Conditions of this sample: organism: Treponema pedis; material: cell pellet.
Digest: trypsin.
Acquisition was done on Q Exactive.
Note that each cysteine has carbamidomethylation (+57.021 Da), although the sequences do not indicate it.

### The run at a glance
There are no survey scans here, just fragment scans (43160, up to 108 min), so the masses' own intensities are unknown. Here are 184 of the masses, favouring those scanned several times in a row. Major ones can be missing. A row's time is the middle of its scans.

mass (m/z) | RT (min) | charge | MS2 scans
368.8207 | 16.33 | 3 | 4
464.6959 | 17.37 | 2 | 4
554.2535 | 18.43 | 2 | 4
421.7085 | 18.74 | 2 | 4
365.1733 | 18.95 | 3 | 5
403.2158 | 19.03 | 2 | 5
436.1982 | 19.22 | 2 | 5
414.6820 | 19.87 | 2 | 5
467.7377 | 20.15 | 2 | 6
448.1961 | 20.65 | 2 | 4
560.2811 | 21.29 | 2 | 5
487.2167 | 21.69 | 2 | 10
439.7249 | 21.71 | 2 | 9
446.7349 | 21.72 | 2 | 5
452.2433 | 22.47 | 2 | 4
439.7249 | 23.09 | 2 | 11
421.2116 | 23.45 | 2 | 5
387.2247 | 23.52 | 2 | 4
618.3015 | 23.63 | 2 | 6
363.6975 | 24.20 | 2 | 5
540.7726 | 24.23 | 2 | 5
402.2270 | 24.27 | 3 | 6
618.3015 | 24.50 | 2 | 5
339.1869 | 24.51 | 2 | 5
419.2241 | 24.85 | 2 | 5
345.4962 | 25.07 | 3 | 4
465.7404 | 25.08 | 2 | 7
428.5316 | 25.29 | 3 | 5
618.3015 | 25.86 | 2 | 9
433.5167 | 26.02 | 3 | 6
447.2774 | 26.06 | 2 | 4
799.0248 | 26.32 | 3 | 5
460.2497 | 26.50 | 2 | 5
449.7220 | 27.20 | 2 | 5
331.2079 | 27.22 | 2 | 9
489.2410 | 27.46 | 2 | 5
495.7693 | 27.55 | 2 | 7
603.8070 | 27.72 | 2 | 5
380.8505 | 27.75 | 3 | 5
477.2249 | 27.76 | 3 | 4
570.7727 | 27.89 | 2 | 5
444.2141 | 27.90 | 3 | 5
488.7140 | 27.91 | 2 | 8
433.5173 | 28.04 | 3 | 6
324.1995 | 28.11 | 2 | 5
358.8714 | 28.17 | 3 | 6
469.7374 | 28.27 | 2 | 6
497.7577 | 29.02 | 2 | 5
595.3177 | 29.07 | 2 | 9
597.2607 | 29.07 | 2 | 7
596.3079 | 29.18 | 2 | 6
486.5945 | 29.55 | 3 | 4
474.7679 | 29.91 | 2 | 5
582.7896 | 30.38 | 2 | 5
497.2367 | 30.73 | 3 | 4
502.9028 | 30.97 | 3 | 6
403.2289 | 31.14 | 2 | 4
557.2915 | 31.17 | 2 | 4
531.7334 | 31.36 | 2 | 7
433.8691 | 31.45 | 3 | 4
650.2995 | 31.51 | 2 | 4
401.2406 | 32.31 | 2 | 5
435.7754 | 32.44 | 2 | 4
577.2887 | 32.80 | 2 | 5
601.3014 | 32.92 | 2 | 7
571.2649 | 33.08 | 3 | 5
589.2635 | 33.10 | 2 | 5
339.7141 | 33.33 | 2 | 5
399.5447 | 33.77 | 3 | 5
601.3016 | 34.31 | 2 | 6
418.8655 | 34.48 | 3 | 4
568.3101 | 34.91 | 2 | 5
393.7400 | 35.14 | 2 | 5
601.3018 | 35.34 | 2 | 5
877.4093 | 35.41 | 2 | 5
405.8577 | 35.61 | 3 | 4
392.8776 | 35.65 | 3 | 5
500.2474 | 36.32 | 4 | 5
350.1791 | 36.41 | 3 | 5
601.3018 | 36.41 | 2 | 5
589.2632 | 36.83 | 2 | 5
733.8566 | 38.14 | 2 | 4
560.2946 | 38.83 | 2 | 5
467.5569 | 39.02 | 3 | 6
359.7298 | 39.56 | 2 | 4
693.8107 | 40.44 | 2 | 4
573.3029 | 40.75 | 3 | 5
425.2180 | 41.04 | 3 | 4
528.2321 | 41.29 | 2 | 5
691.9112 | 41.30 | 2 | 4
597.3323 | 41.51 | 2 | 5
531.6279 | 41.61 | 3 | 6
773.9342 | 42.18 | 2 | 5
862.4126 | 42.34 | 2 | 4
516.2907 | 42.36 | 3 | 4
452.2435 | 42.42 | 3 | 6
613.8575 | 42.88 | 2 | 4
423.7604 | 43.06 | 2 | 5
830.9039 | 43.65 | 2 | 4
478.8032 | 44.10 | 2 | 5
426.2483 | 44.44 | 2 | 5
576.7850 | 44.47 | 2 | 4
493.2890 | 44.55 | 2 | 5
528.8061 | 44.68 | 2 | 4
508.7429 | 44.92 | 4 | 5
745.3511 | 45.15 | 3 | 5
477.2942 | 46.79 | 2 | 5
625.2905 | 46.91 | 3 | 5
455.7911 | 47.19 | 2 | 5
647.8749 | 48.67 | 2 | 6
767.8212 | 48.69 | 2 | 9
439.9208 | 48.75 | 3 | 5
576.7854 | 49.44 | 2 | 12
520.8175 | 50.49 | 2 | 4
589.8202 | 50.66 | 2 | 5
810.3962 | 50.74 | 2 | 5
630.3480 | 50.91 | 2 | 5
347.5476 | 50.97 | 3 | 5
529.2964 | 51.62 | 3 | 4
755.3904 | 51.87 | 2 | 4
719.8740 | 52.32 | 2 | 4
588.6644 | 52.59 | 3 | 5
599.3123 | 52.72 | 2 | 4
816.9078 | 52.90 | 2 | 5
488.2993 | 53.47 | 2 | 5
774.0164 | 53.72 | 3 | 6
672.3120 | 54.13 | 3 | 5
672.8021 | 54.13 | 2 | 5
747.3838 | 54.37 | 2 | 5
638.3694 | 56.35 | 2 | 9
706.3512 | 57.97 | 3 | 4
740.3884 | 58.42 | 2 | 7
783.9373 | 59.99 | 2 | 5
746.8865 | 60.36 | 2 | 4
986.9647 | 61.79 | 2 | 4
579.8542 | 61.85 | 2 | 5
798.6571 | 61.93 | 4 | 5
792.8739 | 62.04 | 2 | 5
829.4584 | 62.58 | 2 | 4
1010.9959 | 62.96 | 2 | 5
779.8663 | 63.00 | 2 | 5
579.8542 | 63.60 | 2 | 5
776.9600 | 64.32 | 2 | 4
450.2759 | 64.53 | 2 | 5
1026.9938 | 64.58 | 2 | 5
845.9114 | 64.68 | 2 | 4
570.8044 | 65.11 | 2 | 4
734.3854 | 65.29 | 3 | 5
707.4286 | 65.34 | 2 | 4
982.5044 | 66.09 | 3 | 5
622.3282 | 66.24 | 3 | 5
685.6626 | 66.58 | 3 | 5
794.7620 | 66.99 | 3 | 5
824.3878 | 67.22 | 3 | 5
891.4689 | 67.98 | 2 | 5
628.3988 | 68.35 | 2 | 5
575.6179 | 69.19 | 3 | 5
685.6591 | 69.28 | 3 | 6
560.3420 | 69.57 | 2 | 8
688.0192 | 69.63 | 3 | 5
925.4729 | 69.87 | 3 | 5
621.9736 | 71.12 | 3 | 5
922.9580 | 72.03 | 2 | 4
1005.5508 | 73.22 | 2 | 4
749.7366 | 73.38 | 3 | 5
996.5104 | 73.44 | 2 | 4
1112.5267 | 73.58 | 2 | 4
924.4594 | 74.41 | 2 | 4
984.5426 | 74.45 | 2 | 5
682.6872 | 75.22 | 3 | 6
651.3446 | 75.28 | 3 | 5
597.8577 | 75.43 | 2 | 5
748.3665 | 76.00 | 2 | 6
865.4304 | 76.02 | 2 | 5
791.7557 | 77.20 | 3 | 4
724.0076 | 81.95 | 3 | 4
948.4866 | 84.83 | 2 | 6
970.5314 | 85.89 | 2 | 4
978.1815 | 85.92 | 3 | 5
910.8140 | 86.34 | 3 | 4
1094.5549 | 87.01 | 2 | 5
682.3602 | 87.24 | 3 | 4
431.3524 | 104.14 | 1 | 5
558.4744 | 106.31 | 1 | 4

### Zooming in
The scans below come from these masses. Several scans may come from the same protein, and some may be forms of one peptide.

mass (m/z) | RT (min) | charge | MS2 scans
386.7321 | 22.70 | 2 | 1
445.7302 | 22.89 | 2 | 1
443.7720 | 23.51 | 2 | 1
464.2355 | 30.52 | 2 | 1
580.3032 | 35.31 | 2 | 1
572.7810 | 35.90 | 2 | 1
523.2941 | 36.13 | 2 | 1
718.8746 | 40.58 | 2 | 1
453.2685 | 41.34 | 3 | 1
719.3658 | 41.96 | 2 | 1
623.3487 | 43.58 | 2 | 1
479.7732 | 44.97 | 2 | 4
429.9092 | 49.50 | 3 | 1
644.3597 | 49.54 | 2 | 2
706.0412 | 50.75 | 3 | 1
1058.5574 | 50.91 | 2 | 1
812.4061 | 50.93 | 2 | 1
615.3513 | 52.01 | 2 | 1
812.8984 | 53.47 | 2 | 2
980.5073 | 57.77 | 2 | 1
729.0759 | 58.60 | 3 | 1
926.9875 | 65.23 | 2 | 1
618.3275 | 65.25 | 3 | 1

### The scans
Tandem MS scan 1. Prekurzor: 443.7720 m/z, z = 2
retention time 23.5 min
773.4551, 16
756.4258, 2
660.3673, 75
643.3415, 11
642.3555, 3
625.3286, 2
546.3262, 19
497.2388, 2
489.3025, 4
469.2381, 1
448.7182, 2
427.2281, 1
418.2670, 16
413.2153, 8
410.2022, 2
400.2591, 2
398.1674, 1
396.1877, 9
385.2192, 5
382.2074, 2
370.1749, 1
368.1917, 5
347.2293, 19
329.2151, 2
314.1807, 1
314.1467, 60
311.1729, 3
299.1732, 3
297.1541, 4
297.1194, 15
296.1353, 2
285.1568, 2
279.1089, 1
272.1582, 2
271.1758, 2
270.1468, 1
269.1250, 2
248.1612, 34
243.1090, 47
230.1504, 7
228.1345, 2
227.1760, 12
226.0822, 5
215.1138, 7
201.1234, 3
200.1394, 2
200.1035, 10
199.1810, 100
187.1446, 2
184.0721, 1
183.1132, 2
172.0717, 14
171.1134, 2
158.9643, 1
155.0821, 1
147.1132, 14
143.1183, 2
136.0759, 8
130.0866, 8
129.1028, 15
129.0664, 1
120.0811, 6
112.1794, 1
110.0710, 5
Call: IINGAAVTK (99%)
Fragment matches:
- 199.1810: a2
- 660.3673: y7
- 314.1467: int(NGAA)
- 243.1090: int(NGA)
- 248.1612: y2
- 347.2293: y3
- 546.3262: y6
- 418.2670: y4
- 773.4551: y8
- 129.1028: y1-H2O
- 147.1132: y1
- 172.0717: int(NG)
- 227.1760: b2
- 643.3415: y7-NH3
- 200.1035: int(GAA)
- 130.0866: y1-NH3
- 230.1504: y2-H2O
- 489.3025: y5
- 201.1234: y4-NH3^2
- 299.1732: int(GAAV)
- 642.3555: y7-H2O
- 143.1183: int(AV-CO)
- 228.1345: int(IN)
- 756.4258: y8-NH3
- 171.1134: int(AV)
- 400.2591: y4-H2O
- 329.2151: y3-H2O
- 200.1394: int(IN-CO)
- 285.1568: int(ING)
- 129.0664: int(GA)

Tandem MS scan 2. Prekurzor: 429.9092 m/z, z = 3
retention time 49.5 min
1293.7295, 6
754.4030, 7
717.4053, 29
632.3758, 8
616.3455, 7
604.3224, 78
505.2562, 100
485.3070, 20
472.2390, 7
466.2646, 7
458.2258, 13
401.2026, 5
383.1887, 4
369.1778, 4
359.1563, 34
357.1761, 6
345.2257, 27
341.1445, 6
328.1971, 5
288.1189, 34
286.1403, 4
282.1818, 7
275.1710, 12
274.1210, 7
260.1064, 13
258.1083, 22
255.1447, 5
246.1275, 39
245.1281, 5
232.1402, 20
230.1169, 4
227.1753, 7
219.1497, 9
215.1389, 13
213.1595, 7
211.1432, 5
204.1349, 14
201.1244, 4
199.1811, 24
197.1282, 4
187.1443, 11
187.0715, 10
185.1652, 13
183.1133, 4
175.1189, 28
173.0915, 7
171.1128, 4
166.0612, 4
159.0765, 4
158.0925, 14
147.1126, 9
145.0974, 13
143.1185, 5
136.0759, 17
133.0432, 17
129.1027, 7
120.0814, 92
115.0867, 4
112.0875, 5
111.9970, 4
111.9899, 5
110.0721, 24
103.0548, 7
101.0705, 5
Call: ITADAVIVCIGR (99%)
Fragment matches:
- 505.2562: y4
- 604.3224: y5
- 359.1563: int(TADA)
- 288.1189: int(TAD)
- 717.4053: y6
- 175.1189: y1
- 345.2257: y3
- 258.1083: int(ADA)
- 232.1402: y2
- 133.0432: immonium C(cam)
- 158.0925: y1-NH3
- 215.1389: b2
- 187.1443: a2
- 472.2390: b5
- 357.1761: int(ADAV)
- 112.0875: immonium R-NH3
- 328.1971: y3-NH3
- 401.2026: b4
- 286.1403: int(DAV)
- 197.1282: b2-H2O
- 383.1887: b4-H2O

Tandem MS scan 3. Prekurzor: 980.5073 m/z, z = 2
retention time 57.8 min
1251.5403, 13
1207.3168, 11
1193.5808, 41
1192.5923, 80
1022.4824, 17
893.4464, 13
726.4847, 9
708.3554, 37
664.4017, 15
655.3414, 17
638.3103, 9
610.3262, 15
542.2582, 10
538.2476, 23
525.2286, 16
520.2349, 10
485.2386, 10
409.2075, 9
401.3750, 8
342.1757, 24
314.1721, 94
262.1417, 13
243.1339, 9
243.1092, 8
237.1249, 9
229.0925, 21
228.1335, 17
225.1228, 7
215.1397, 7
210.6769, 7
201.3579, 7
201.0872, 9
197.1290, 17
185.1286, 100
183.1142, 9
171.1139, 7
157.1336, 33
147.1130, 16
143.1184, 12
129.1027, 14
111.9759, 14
Call: IAEINNIGLENAGIEFDK (99%)
Fragment matches:
- 185.1286: b2
- 314.1721: b3
- 1192.5923: y11
- 708.3554: y6
- 157.1336: a2
- 342.1757: int(INN)
- 538.2476: y4
- 229.0925: int(NN)
- 1022.4824: y9
- 655.3414: b6
- 228.1335: int(IN)
- 147.1130: y1
- 129.1027: y1-H2O
- 262.1417: y2
- 893.4464: y8
- 143.1184: int(IG-CO)
- 520.2349: y4-H2O
- 243.1339: int(EI)
- 638.3103: b6-NH3
- 201.0872: int(AE)
- 409.2075: y3
- 243.1092: int(NAG)
- 225.1228: int(EI-H2O)
- 171.1139: int(IG)
- 215.1397: int(EI-CO)

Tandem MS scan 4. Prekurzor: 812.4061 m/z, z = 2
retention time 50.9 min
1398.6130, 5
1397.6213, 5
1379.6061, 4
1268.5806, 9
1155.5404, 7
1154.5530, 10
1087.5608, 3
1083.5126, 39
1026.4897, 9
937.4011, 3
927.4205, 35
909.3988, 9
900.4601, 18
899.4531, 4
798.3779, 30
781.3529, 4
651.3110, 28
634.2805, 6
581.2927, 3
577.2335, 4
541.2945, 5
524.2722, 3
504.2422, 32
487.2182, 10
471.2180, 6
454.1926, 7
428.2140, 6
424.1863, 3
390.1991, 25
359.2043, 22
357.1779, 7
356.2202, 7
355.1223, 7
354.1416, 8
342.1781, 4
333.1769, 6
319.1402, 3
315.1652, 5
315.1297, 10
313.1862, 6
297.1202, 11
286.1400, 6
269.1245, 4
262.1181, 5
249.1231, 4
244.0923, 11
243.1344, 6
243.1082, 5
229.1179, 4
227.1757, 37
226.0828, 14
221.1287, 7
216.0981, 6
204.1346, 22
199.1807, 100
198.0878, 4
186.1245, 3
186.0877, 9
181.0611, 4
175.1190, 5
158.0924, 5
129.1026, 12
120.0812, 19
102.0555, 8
Call: LIENAGVEFFNGEGK (99%)
Fragment matches:
- 199.1807: a2
- 1083.5126: y10
- 227.1757: b2
- 927.4205: y8
- 504.2422: y5
- 798.3779: y7
- 651.3110: y6
- 390.1991: y4
- 204.1346: y2
- 120.0812: immonium F
- 226.0828: int(EN-H2O)
- 129.1026: y1-H2O
- 244.0923: int(EN)
- 297.1202: int(ENA-H2O)
- 315.1297: int(ENA)
- 1154.5530: y11
- 487.2182: y5-NH3
- 1026.4897: y9
- 186.0877: int(NA)
- 102.0555: immonium E
- 357.1779: int(IEN)
- 356.2202: b3
- 634.2805: y6-NH3
- 333.1769: y3
- 286.1400: int(GVE)
- 243.1344: int(IE)
- 216.0981: int(EN-CO)
- 428.2140: int(IENA)
- 243.1082: int(NAG)
- 262.1181: int(FN)
- 541.2945: b5
- 158.0924: int(NA-CO)
- 315.1652: y3-H2O
- 781.3529: y7-NH3
- 342.1781: int(NAGV)
- 229.1179: int(VE)
- 319.1402: int(FNG)
- 186.1245: y2-H2O
- 524.2722: b5-NH3
- 581.2927: b6-NH3
- 424.1863: int(EFF)

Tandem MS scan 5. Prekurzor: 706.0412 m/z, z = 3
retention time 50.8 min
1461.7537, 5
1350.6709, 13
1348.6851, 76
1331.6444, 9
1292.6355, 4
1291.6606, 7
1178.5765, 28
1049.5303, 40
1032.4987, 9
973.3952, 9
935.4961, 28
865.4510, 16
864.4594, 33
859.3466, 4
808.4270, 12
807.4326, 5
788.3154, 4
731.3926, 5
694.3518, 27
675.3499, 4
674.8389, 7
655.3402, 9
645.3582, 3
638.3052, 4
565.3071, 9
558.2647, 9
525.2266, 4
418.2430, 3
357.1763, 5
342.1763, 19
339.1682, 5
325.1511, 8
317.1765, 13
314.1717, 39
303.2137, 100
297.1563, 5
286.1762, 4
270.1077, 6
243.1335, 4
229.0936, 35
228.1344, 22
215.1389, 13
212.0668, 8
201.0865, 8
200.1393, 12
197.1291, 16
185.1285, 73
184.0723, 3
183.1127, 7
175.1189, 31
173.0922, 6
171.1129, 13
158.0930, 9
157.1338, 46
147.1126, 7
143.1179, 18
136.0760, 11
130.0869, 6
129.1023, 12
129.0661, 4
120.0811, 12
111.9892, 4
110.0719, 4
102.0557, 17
Compared with scan 3, this peptide measures about 156.10 Da heavier. The peaks in common include scan 3's b2, b3 and b6. Moved by the same mass: that scan's y1 to 303.2137 (y2 here), y2 to 418.2430 (y3 here), y3 to 565.3071 (y4 here), y4 to 694.3518 (y5 here), y6 to 864.4594 (y7 here).
Call: IAEINNIGLENAGIEFDKR (99%)
Fragment matches:
- 303.2137: y2
- 1348.6851: y12
- 185.1285: b2
- 157.1338: a2
- 1049.5303: y9
- 314.1717: b3
- 229.0936: int(NN)
- 864.4594: y7
- 175.1189: y1
- 1178.5765: y10
- 935.4961: y8
- 694.3518: y5
- 228.1344: int(IN)
- 342.1763: int(INN)
- 143.1179: int(IG-CO)
- 102.0557: immonium E
- 171.1129: int(IG)
- 215.1389: int(EI-CO)
- 120.0811: immonium F
- 200.1393: int(IN-CO)
- 808.4270: b8-NH3
- 1032.4987: y9-NH3
- 565.3071: y4
- 158.0930: y1-NH3
- 655.3402: b6
- 1331.6444: y12-NH3
- 201.0865: int(AE)
- 674.8389: y12^2
- 1291.6606: y11
- 173.0922: int(AE-CO)
- 807.4326: y6
- 731.3926: y13^2
- 339.1682: y5-NH3^2
- 357.1763: int(EIN)
- 1461.7537: y13
- 243.1335: int(EI)
- 1292.6355: b13-NH3
- 286.1762: a3
- 638.3052: b6-NH3
- 129.0661: int(AG)
- 418.2430: y3

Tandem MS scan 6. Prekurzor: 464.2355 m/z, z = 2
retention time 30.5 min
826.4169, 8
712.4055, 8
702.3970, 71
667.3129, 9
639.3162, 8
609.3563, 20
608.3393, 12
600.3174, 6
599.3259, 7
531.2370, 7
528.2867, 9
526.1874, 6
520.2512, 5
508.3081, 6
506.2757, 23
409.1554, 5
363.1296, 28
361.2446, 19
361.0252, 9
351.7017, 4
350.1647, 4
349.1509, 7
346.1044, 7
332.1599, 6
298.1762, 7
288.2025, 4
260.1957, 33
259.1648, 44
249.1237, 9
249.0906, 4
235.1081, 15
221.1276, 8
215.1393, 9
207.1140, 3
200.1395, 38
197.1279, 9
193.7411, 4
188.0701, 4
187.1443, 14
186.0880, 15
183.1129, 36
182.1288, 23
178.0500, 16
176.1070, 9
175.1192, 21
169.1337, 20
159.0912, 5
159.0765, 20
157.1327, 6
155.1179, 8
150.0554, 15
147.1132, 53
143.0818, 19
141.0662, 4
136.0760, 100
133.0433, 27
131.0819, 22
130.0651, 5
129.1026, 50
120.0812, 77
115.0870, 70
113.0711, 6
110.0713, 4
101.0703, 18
Call: TGCTFTLK (99%)
Fragment matches:
- 120.0812: immonium F
- 147.1132: y1
- 129.1026: y1-H2O
- 260.1957: y2
- 133.0433: immonium C(cam)
- 131.0819: a2
- 609.3563: y5
- 159.0765: b2
- 361.2446: y3
- 826.4169: y7
- 508.3081: y4
- 409.1554: int(CTF)
- 141.0662: b2-H2O

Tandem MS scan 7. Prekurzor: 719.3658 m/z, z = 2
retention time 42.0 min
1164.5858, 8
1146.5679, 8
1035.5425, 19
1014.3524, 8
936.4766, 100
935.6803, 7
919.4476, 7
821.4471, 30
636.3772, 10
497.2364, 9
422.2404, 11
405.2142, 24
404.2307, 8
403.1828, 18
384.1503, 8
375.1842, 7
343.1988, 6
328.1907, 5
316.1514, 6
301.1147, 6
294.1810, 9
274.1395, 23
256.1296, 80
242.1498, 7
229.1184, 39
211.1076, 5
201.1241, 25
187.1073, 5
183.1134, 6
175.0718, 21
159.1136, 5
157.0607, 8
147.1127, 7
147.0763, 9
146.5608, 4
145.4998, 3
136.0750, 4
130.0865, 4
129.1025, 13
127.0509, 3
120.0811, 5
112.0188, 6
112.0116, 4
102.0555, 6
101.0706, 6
Call: SSVEVN[Deamidated]GQTLQFK (99%)
Fragment matches:
- 936.4766: y8
- 256.1296: b3-H2O
- 229.1184: int(VE)
- 821.4471: y7
- 201.1241: int(VE-CO)
- 405.2142: y3-NH3
- 274.1395: b3
- 175.0718: b2
- 1035.5425: y9
- 403.1828: b4
- 129.1025: y1-H2O
- 422.2404: y3
- 636.3772: y5
- 294.1810: y2
- 147.0763: a2
- 157.0607: b2-H2O
- 404.2307: y3-H2O
- 1164.5858: y10
- 1146.5679: y10-H2O
- 919.4476: y8-NH3
- 375.1842: a4
- 147.1127: y1
- 242.1498: int(LQ)
- 101.0706: immonium Q
- 316.1514: int(SVE)
- 343.1988: int(QTL)
- 102.0555: immonium E
- 301.1147: int(N[Deamidated]GQ)
- 187.1073: int(SV)
- 159.1136: int(SV-CO)
- 211.1076: int(VE-H2O)
- 120.0811: immonium F
- 130.0865: y1-NH3

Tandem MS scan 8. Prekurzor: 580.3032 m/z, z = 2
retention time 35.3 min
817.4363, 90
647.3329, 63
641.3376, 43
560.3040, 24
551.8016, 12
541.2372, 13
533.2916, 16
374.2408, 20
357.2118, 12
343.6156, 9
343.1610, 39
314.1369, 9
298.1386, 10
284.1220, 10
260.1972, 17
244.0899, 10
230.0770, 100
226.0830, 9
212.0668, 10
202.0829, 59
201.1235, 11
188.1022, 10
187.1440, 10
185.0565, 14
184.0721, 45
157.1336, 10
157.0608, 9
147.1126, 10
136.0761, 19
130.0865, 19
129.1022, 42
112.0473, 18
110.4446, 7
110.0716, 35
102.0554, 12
Call: NDLGLSGENLK (99%)
Fragment matches:
- 230.0770: b2
- 817.4363: y8
- 647.3329: y6
- 202.0829: a2
- 129.1022: y1-H2O
- 343.1610: b3
- 560.3040: y5
- 374.2408: y3
- 130.0865: y1-NH3
- 260.1972: y2
- 357.2118: y3-NH3
- 102.0554: immonium E
- 201.1235: int(LS)
- 212.0668: b2-H2O
- 147.1126: y1

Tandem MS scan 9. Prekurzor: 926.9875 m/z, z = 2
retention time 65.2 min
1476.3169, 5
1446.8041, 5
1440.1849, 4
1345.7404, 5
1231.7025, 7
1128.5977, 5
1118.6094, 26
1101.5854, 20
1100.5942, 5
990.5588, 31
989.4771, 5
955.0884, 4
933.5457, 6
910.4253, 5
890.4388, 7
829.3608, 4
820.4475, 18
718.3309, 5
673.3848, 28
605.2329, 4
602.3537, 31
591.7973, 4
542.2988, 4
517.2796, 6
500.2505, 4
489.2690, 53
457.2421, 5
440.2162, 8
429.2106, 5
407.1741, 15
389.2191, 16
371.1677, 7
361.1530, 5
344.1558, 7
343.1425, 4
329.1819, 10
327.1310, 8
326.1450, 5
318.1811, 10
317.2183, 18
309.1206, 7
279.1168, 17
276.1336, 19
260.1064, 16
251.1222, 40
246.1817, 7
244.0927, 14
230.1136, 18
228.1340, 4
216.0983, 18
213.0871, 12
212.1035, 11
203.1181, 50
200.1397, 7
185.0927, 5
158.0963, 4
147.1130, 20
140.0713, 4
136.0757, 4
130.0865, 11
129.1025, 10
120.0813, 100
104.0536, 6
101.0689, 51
Call: FMQTNIQGIFAIGDAVK (99%)
Fragment matches:
- 120.0813: immonium F
- 489.2690: y5
- 251.1222: a2
- 990.5588: y10
- 602.3537: y6
- 673.3848: y7
- 1118.6094: y11
- 1101.5854: y11-NH3
- 147.1130: y1
- 230.1136: int(QT)
- 317.2183: y3
- 216.0983: int(TN)
- 820.4475: y8
- 279.1168: b2
- 260.1064: int(MQ)
- 407.1741: b3
- 244.0927: int(GDA)
- 212.1035: int(QT-H2O)
- 130.0865: y1-NH3
- 318.1811: int(GIF)
- 329.1819: int(TNI)
- 129.1025: y1-H2O
- 344.1558: int(QTN)
- 246.1817: y2
- 1231.7025: y12
- 200.1397: int(NI-CO)
- 104.0536: immonium M
- 933.5457: y9
- 1345.7404: y13
- 361.1530: int(MQT)
- 1446.8041: y14
- 457.2421: int(QTNI)
- 1100.5942: y11-H2O
- 718.3309: b6-NH3
- 326.1450: int(QTN-H2O)
- 343.1425: int(MQT-H2O)
- 605.2329: b5-NH3
- 228.1340: int(NI)
Apparently also in the isolation window: GAFIMDTQVGAGYTFFK, 2+, precursor 926.95. Ions: b3 276.1336, b4 389.2191, y4 542.2988, y8 890.4388

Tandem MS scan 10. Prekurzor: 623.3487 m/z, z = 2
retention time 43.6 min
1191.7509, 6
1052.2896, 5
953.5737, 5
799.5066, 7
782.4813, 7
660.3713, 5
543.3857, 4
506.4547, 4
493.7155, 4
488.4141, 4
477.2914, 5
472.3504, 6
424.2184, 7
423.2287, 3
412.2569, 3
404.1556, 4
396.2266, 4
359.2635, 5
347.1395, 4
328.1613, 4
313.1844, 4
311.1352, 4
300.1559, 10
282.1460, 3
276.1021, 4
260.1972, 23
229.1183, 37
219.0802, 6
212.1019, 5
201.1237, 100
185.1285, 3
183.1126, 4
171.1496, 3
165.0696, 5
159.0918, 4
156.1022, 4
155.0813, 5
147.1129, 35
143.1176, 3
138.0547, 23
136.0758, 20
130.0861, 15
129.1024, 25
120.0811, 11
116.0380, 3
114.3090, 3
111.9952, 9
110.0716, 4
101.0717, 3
Call: DLAM[Oxidation]QQALVLK (99%)
Fragment matches:
- 201.1237: a2
- 229.1183: b2
- 147.1129: y1
- 129.1024: y1-H2O
- 260.1972: y2
- 130.0861: y1-NH3
- 300.1559: b3
- 782.4813: y7-NH3
- 799.5066: y7
- 472.3504: y4
- 219.0802: int(AM[Oxidation])
- 953.5737: y9-CH4SO
- 359.2635: y3
- 543.3857: y5
- 328.1613: int(QQA)
- 313.1844: int(QAL)
- 347.1395: int(AM[Oxidation]Q)
- 276.1021: int(M[Oxidation]Q)
- 282.1460: b3-H2O
- 412.2569: int(QALV)
- 185.1285: int(LA)
- 101.0717: immonium Q

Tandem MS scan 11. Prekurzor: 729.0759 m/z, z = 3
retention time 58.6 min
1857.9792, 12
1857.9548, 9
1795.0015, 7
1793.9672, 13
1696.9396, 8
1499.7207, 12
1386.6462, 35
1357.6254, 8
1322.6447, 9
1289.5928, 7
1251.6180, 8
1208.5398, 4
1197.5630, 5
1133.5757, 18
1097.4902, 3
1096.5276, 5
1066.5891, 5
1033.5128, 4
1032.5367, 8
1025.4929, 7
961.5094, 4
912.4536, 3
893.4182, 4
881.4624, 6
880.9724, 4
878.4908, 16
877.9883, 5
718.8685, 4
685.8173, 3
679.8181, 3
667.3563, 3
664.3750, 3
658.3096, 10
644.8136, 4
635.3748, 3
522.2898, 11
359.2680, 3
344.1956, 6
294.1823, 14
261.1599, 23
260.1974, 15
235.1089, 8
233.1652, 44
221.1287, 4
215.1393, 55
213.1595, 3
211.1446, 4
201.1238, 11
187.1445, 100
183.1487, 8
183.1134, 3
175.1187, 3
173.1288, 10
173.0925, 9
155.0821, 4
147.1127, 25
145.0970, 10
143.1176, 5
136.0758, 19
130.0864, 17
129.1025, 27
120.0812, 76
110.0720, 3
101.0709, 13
Relative to scan 10, the neutral mass is about 939.52 Da heavier. Shared peaks include scan 10's y1, y2 and y3.
Call: TILPPFDRDLAM[Oxidation]QQALVLK (90%)
Fragment matches:
- 187.1445: a2
- 120.0812: immonium F
- 215.1393: b2
- 129.1025: y1-H2O
- 147.1127: y1
- 130.0864: y1-NH3
- 260.1974: y2
- 101.0709: immonium Q
- 1857.9792: y16
- 1696.9396: y15-CH4SO
- 880.9724: y15^2
- 359.2680: y3

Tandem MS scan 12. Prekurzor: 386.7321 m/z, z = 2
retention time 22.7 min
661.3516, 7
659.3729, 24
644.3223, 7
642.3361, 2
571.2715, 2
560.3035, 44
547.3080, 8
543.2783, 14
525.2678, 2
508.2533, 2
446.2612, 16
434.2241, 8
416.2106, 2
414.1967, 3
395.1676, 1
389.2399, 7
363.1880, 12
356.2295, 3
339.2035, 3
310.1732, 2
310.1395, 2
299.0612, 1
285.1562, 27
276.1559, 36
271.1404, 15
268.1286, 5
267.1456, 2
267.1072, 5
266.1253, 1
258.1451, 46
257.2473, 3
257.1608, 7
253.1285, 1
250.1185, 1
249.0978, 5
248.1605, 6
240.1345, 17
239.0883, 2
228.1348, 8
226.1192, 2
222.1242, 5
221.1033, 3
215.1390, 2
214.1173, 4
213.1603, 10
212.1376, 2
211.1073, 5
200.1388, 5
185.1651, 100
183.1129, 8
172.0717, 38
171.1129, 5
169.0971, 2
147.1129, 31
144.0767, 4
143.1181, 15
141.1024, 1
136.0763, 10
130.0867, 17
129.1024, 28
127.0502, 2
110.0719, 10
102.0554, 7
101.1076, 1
Call: LVNGIEK (98%)
Fragment matches:
- 185.1651: a2
- 258.1451: y2-H2O
- 560.3035: y5
- 172.0717: int(NG)
- 276.1559: y2
- 147.1129: y1
- 129.1024: y1-H2O
- 285.1562: int(NGI)
- 659.3729: y6
- 130.0867: y1-NH3
- 446.2612: y4
- 271.1404: int(VNG)
- 143.1181: int(GI-CO)
- 543.2783: y5-NH3
- 213.1603: b2
- 389.2399: y3
- 102.0554: immonium E
- 171.1129: int(GI)
- 214.1173: int(VN)
- 144.0767: int(NG-CO)
- 414.1967: int(NGIE)
- 310.1732: b3-NH3
- 101.1076: immonium K

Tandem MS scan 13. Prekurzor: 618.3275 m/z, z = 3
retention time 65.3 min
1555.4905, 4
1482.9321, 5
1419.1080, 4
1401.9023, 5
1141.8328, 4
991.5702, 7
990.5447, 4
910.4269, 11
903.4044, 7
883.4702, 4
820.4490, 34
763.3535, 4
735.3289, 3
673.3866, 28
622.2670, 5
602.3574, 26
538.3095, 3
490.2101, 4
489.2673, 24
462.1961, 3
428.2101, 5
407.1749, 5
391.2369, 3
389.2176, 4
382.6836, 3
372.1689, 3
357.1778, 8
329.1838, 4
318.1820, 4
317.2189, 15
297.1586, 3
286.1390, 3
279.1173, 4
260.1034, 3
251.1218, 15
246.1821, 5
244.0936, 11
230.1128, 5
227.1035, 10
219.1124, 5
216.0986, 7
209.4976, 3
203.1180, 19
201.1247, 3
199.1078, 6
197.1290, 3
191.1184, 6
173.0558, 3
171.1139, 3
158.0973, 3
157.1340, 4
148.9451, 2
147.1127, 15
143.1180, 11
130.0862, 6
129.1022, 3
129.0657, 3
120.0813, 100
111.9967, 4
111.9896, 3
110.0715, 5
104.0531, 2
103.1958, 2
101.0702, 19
Same neutral mass as scan 9, at another charge and at about the same time. The peaks in common include scan 9's b3, y1, y2, y3, y5, y6, y7 and y8.
Call: FMQTNIQGIFAIGDAVK (99%)
Fragment matches:
- 120.0813: immonium F
- 820.4490: y8
- 673.3866: y7
- 602.3574: y6
- 489.2673: y5
- 101.0702: immonium Q
- 147.1127: y1
- 317.2189: y3
- 251.1218: a2
- 143.1180: int(GI-CO)
- 244.0936: int(GDA)
- 357.1778: int(AIGD)
- 903.4044: b8-NH3
- 216.0986: int(TN)
- 191.1184: int(FA-CO)
- 130.0862: y1-NH3
- 219.1124: int(FA)
- 246.1821: y2
- 622.2670: b5
- 407.1749: b3
- 230.1128: int(QT)
- 279.1173: b2
- 389.2176: int(GIFA)
- 329.1838: int(TNI)
- 318.1820: int(GIF)
- 490.2101: b4-H2O
- 171.1139: int(GI)
- 286.1390: int(IGD)
- 129.1022: y1-H2O
- 173.0558: int(GD)
- 104.0531: immonium M

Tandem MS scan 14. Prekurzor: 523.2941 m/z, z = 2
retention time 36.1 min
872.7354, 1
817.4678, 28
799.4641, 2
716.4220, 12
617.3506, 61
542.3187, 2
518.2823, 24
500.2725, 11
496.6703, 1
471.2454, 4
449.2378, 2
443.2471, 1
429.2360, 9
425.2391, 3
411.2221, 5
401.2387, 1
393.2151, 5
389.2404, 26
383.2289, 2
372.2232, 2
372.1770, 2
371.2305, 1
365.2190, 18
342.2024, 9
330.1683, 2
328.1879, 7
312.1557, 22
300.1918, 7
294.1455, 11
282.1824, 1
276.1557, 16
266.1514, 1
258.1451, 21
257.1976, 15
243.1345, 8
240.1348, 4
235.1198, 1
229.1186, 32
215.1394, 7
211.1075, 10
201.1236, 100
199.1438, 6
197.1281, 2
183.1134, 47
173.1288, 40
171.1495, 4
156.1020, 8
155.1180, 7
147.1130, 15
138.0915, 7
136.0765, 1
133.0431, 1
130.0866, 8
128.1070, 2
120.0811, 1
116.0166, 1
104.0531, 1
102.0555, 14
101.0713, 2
Call: EVTVVELEK (99%)
Fragment matches:
- 201.1236: a2
- 617.3506: y5
- 229.1186: b2
- 817.4678: y7
- 389.2404: y3
- 518.2823: y4
- 312.1557: b3-H2O
- 258.1451: y2-H2O
- 276.1557: y2
- 147.1130: y1
- 102.0555: a1
- 716.4220: y6
- 500.2725: y4-H2O
- 211.1075: b2-H2O
- 429.2360: b4
- 342.2024: int(VEL)
- 243.1345: int(EL)
- 130.0866: y1-NH3
- 300.1918: int(VTV)
- 215.1394: int(EL-CO)
- 328.1879: int(VVE)
- 199.1438: int(VV)
- 411.2221: b4-H2O
- 171.1495: int(VV-CO)
- 471.2454: int(VELE)
- 799.4641: y7-H2O
- 372.1770: int(ELE)
- 330.1683: b3
- 401.2387: a4
- 282.1824: int(VTV-H2O)
- 371.2305: y3-H2O

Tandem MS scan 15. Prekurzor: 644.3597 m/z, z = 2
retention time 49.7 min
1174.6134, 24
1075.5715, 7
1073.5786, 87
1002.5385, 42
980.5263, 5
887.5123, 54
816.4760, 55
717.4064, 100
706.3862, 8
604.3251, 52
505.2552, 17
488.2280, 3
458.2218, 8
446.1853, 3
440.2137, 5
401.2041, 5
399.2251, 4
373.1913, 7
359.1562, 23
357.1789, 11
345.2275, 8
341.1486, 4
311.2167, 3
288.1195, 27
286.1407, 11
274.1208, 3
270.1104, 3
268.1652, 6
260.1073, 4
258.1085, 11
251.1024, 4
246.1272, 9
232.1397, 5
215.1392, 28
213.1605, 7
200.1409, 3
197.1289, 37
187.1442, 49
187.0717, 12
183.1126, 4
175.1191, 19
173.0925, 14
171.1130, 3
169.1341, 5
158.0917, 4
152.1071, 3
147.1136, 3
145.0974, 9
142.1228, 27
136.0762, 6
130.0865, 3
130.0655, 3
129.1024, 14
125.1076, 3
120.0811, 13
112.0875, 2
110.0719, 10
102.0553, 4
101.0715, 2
Same neutral mass as scan 2, in a different charge state and at about the same time. The peaks in common include scan 2's b2, b4, y1, y2, y3, y4, y5 and y6.
Call: ITADAVIVCIGR (99%)
Fragment matches:
- 717.4064: y6
- 1073.5786: y10
- 816.4760: y7
- 887.5123: y8
- 604.3251: y5
- 187.1442: a2
- 1002.5385: y9
- 197.1289: b2-H2O
- 215.1392: b2
- 288.1195: int(TAD)
- 1174.6134: y11
- 359.1562: int(TADA)
- 175.1191: y1
- 505.2552: y4
- 173.0925: int(TA)
- 187.0717: int(AD)
- 357.1789: int(ADAV)
- 258.1085: int(ADA)
- 286.1407: int(DAV)
- 246.1272: int(CI-CO)
- 145.0974: int(TA-CO)
- 345.2275: y3
- 213.1605: int(VI)
- 373.1913: int(IVC)
- 268.1652: b3-H2O
- 232.1397: y2
- 401.2041: b4
- 158.0917: y1-NH3
- 260.1073: int(VC)
- 399.2251: int(DAVI)
- 171.1130: int(AV)
- 274.1208: int(CI)
- 270.1104: int(TAD-H2O)
- 488.2280: y4-NH3
- 112.0875: immonium R-NH3

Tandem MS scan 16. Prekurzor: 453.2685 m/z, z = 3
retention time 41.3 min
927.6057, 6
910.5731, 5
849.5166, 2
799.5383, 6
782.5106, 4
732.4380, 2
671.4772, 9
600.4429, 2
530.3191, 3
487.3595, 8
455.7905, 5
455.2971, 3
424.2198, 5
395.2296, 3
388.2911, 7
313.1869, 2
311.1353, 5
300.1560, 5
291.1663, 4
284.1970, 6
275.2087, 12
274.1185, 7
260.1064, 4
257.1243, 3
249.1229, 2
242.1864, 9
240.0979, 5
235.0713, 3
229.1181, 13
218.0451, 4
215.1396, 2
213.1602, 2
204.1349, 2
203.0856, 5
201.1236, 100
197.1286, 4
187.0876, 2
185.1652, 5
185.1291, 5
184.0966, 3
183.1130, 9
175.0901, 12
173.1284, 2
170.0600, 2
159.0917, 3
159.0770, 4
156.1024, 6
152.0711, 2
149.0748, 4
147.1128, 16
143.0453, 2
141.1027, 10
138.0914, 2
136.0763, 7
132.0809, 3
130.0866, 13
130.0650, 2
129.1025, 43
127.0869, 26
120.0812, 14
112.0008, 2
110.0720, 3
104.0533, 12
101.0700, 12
Against scan 10, this peptide measures about 112.10 Da heavier. Recurring here: scan 10's b2, b3 and y1.
Call: DLAMQQALVLKK (99%)
Fragment matches:
- 201.1236: a2
- 129.1025: y1-H2O
- 147.1128: y1
- 130.0866: y1-NH3
- 229.1181: b2
- 104.0533: immonium M
- 175.0901: int(AM-CO)
- 101.0700: immonium Q
- 275.2087: y2
- 242.1864: int(LK)
- 671.4772: y6
- 487.3595: y4
- 388.2911: y3
- 799.5383: y7
- 284.1970: int(ALV)
- 927.6057: y8
- 203.0856: int(AM)
- 455.7905: y8-NH3^2
- 185.1652: int(LV-CO)
- 300.1560: b3
- 910.5731: y8-NH3
- 185.1291: int(LA)
- 260.1064: int(MQ)
- 782.5106: y7-NH3
- 257.1243: int(QQ)
- 600.4429: y5
- 213.1602: int(LV)
- 313.1869: int(QAL)

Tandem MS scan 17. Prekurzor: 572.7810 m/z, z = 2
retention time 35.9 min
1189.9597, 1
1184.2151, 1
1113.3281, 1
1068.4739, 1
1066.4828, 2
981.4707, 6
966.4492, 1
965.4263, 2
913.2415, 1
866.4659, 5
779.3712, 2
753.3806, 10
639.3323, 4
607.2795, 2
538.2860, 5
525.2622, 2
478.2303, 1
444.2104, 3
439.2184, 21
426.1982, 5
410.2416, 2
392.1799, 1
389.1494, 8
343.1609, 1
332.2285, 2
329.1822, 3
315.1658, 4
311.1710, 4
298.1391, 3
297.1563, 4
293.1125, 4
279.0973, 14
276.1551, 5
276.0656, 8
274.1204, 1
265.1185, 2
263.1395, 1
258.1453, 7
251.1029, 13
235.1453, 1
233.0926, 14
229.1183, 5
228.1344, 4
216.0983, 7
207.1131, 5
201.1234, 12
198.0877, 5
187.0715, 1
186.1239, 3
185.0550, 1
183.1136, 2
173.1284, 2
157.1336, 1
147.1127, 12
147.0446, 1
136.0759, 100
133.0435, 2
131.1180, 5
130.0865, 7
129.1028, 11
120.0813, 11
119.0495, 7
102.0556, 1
Call: YDINTVYEK (99%)
Fragment matches:
- 136.0759: immonium Y
- 439.2184: y3
- 279.0973: b2
- 251.1029: a2
- 201.1234: int(TV)
- 147.1127: y1
- 129.1028: y1-H2O
- 753.3806: y6
- 130.0865: y1-NH3
- 258.1453: y2-H2O
- 216.0983: int(NT)
- 981.4707: y8
- 866.4659: y7
- 229.1183: int(DI)
- 276.1551: y2
- 198.0877: int(NT-H2O)
- 538.2860: y4
- 639.3323: y5
- 311.1710: y5-H2O^2
- 228.1344: int(IN)
- 315.1658: int(NTV)
- 293.1125: int(YE)
- 297.1563: int(NTV-H2O)
- 329.1822: int(INT)
- 444.2104: int(DINT)
- 265.1185: int(YE-CO)
- 173.1284: int(TV-CO)
- 607.2795: b5
- 183.1136: int(TV-H2O)
- 478.2303: int(NTVY)
- 235.1453: int(VY-CO)
- 263.1395: int(VY)
- 343.1609: int(DIN)
- 392.1799: b3
- 102.0556: immonium E
Apparently also in the isolation window: LCDLFTGETACDGKK, 3+, precursor 572.27. Ions: b2 274.1204, y3 332.2285, b3 389.1494, y7 779.3712, y10 1066.4828

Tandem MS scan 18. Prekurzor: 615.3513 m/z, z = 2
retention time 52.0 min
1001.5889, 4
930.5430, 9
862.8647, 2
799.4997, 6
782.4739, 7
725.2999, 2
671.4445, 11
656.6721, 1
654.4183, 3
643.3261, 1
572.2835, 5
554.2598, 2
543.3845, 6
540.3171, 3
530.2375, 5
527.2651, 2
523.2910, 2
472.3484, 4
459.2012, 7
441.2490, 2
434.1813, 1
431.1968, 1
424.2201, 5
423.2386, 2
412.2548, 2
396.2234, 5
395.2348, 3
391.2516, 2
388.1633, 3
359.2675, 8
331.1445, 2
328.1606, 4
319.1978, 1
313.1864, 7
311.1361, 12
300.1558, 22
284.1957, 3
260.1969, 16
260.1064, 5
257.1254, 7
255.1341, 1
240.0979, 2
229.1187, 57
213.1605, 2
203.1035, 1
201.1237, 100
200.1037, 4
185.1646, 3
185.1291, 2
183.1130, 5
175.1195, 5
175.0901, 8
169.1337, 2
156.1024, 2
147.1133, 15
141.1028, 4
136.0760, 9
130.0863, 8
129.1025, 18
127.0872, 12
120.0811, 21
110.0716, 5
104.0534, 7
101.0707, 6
Relative to scan 10, the neutral mass is about 15.99 Da lighter. Recurring here: scan 10's b2, b3, y1, y2, y3, y4, y5 and y7.
Call: DLAMQQALVLK (99%)
Fragment matches:
- 201.1237: a2
- 229.1187: b2
- 300.1558: b3
- 129.1025: y1-H2O
- 260.1969: y2
- 147.1133: y1
- 671.4445: y6
- 930.5430: y8
- 359.2675: y3
- 130.0863: y1-NH3
- 104.0534: immonium M
- 313.1864: int(QAL)
- 782.4739: y7-NH3
- 257.1254: int(QQ)
- 459.2012: int(AMQQ)
- 799.4997: y7
- 543.3845: y5
- 101.0707: immonium Q
- 260.1064: int(MQ)
- 1001.5889: y9
- 472.3484: y4
- 328.1606: int(QQA)
- 200.1037: int(QA)
- 185.1646: int(LV-CO)
- 284.1957: int(ALV)
- 654.4183: y6-NH3
- 388.1633: int(MQQ)
- 185.1291: int(LA)
- 213.1605: int(LV)
- 412.2548: int(QALV)
- 441.2490: int(QQAL)
- 331.1445: int(AMQ)
- 431.1968: b4

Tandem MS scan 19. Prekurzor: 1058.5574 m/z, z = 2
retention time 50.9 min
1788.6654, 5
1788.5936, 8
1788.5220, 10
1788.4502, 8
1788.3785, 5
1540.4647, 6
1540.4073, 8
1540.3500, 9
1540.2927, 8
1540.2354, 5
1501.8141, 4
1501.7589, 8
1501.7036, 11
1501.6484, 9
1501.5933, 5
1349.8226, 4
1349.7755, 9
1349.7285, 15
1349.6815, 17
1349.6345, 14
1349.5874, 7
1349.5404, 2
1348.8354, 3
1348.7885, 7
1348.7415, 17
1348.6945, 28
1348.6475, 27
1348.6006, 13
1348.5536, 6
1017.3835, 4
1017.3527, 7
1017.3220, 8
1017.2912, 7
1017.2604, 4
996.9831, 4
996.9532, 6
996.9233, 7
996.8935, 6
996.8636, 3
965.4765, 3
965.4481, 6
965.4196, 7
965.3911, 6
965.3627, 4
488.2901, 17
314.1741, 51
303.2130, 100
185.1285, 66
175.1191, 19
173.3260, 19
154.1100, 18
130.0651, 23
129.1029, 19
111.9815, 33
Same neutral mass as scan 5, at another charge and at about the same time. Shared peaks include scan 5's b2, b3, y1, y2 and y12.
Call: IAEINNIGLENAGIEFDKR (90%)
Fragment matches:
- 303.2130: y2
- 185.1285: b2
- 314.1741: b3
- 1348.6945: y12
- 175.1191: y1

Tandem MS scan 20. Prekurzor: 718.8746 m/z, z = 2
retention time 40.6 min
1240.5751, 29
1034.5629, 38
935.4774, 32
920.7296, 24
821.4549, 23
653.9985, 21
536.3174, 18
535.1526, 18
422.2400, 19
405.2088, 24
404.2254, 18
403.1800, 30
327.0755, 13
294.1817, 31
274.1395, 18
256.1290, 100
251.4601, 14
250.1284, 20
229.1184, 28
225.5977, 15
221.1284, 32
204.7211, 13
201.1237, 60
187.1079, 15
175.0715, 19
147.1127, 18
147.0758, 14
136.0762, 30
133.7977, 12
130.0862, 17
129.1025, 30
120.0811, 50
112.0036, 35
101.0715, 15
Compared with scan 7, this peptide measures about 0.98 Da lighter. Shared peaks include that scan's b2, b3, b4, y1, y2, y3 and y7. Shifted by that mass: scan 7's y9 to 1034.5629.
Call: SSVEVNGQTLQFK (99%)
Fragment matches:
- 256.1290: b3-H2O
- 201.1237: int(VE-CO)
- 120.0811: immonium F
- 1034.5629: y9
- 294.1817: y2
- 129.1025: y1-H2O
- 403.1800: b4
- 229.1184: int(VE)
- 405.2088: y3-NH3
- 821.4549: y7
- 175.0715: b2
- 422.2400: y3
- 147.1127: y1
- 274.1395: b3
- 130.0862: y1-NH3
- 187.1079: int(SV)
- 101.0715: immonium Q
- 147.0758: a2

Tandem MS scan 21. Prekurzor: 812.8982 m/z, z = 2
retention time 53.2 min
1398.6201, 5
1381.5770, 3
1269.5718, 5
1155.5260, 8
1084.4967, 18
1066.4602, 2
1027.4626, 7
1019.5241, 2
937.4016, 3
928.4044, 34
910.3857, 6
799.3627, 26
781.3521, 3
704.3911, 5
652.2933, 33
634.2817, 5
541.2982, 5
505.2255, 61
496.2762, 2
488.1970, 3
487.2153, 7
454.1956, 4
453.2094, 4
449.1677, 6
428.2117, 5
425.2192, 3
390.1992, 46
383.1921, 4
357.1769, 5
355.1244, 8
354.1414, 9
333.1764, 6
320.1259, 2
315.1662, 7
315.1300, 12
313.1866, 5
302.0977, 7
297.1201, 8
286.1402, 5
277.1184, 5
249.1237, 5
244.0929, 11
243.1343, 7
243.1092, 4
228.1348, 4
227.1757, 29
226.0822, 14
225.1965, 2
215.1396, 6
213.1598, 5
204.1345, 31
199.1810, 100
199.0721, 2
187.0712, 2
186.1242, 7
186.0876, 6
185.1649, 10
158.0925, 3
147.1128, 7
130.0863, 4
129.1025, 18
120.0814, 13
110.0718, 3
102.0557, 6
Against scan 4, this peptide measures about 0.98 Da heavier. Recurring here: scan 4's b2, b5, y2, y3 and y4. Moved by the same mass: scan 4's y5 to 505.2255, y6 to 652.2933, y7 to 799.3627, y8 to 928.4044, y10 to 1084.4967.
Call: LIENAGVEFFN[Deamidated]GEGK (99%)
Fragment matches:
- 199.1810: a2
- 505.2255: y5
- 390.1992: y4
- 928.4044: y8
- 652.2933: y6
- 204.1345: y2
- 227.1757: b2
- 799.3627: y7
- 1084.4967: y10
- 129.1025: y1-H2O
- 226.0822: int(EN-H2O)
- 120.0814: immonium F
- 315.1300: int(ENA)
- 244.0929: int(EN)
- 297.1201: int(ENA-H2O)
- 1155.5260: y11
- 243.1343: int(IE)
- 186.1242: y2-H2O
- 487.2153: y5-H2O
- 302.0977: int(N[Deamidated]GE)
- 315.1662: y3-H2O
- 147.1128: y1
- 102.0557: immonium E
- 186.0876: int(NA)
- 910.3857: y8-H2O
- 333.1764: y3
- 449.1677: int(FN[Deamidated]GE)
- 215.1396: int(IE-CO)
- 277.1184: int(EF)
- 357.1769: int(IEN)
- 286.1402: int(GVE)
- 1398.6201: y13
- 634.2817: y6-H2O
- 428.2117: int(IENA)
- 541.2982: b5
- 249.1237: int(EF-CO)
- 1269.5718: y12
- 243.1092: int(NAG)
- 228.1348: int(AGV)
- 130.0863: y1-NH3
- 781.3521: y7-H2O
- 158.0925: int(NA-CO)
- 488.1970: y5-NH3
- 320.1259: int(FN[Deamidated]G)
- 187.0712: int(GE)

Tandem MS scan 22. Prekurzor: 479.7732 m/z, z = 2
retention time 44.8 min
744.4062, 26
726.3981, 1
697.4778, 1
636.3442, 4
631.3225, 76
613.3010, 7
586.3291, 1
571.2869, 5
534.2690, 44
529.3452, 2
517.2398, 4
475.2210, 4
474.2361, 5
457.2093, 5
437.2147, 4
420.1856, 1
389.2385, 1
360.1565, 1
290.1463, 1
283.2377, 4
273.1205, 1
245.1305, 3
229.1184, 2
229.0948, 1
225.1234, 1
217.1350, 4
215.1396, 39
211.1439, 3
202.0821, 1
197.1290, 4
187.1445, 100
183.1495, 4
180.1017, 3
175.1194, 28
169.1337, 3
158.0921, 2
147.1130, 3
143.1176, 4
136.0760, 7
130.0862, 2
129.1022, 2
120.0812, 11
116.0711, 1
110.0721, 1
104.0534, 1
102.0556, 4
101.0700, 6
Call: TILPPFDR (99%)
Fragment matches:
- 187.1445: a2
- 631.3225: y5
- 534.2690: y4
- 215.1396: b2
- 175.1194: y1
- 744.4062: y6
- 120.0812: immonium F
- 457.2093: int(PPFD)
- 217.1350: int(PF-CO)
- 517.2398: y4-NH3
- 197.1290: b2-H2O
- 437.2147: y3
- 183.1495: int(LP-CO)
- 245.1305: int(PF)
- 211.1439: int(LP)
- 158.0921: y1-NH3
- 290.1463: y2
- 273.1205: y2-NH3
- 726.3981: y6-H2O
- 420.1856: y3-NH3
- 360.1565: int(PFD)

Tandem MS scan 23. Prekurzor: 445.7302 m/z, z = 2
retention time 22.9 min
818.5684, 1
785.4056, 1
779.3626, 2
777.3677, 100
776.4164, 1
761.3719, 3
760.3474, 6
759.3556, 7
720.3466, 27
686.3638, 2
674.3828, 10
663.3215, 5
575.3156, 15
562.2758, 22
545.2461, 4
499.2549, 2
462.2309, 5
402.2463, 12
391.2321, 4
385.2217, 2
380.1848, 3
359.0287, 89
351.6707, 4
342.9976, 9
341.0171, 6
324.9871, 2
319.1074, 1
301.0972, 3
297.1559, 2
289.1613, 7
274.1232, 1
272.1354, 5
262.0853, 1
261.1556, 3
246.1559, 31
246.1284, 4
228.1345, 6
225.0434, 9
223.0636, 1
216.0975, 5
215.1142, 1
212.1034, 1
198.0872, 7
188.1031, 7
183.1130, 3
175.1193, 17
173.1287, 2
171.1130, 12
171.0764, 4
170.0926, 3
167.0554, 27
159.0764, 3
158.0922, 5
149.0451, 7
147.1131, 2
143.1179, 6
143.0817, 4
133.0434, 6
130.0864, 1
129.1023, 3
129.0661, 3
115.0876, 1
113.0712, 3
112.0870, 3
Call: LGGTCLNR (99%)
Fragment matches:
- 777.3677: y7
- 720.3466: y6
- 562.2758: y4
- 175.1193: y1
- 402.2463: y3
- 171.1130: b2
- 289.1613: y2
- 198.0872: int(GGT-H2O)
- 759.3556: y7-H2O
- 143.1179: a2
- 760.3474: y7-NH3
- 133.0434: immonium C(cam)
- 228.1345: b3
- 158.0922: y1-NH3
- 272.1354: y2-NH3
- 663.3215: y5
- 216.0975: int(GGT)
- 545.2461: y4-NH3
- 351.6707: y6-H2O^2
- 246.1284: int(CL-CO)
- 112.0870: immonium R-NH3
- 301.0972: int(GTC-H2O)
- 380.1848: y7-H2O^2
- 159.0764: int(GT)
- 385.2217: y3-NH3
- 319.1074: int(GTC)
- 262.0853: int(TC)
- 274.1232: int(CL)

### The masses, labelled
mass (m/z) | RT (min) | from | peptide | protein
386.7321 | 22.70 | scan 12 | LVNGIEK | lpdA
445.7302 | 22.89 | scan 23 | LGGTCLNR | lpdA
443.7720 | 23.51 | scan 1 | IINGAAVTK | lpdA
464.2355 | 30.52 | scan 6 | TGCTFTLK | lpdA
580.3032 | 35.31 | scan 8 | NDLGLSGENLK | lpdA
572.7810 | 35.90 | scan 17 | YDINTVYEK | lpdA
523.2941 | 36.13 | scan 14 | EVTVVELEK | lpdA
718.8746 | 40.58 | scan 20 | SSVEVNGQTLQFK | lpdA
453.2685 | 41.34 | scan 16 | DLAMQQALVLKK | lpdA
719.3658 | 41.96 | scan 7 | SSVEVN[Deamidated]GQTLQFK | lpdA
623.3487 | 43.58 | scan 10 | DLAM[Oxidation]QQALVLK | lpdA
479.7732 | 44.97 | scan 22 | TILPPFDR | lpdA
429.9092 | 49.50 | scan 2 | ITADAVIVCIGR | lpdA
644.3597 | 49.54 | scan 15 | ITADAVIVCIGR | lpdA
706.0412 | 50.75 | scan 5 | IAEINNIGLENAGIEFDKR | lpdA
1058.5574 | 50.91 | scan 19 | IAEINNIGLENAGIEFDKR | lpdA
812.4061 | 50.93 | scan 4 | LIENAGVEFFNGEGK | lpdA
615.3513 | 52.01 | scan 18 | DLAMQQALVLK | lpdA
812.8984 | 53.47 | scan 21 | LIENAGVEFFN[Deamidated]GEGK | lpdA
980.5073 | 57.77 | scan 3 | IAEINNIGLENAGIEFDK | lpdA
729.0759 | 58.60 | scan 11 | TILPPFDRDLAM[Oxidation]QQALVLK | lpdA
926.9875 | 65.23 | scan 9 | FMQTNIQGIFAIGDAVK | lpdA
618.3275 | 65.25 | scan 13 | FMQTNIQGIFAIGDAVK | lpdA

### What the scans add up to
- Scans 1, 2, 3, 4, 5, 6, 7, 8, 9, 10, 11, 12, 13, 14, 15, 16, 17, 18, 19, 20, 21, 22 and 23: 17 peptides of Dihydrolipoyl dehydrogenase (lpdA, S5ZZX2, Treponema pedis). These scans cover residues 35-42, 63-82, 90-111, 116-128, 188-216, 221-229, 233-240, 246-276 and 283-299 of its 453 residues.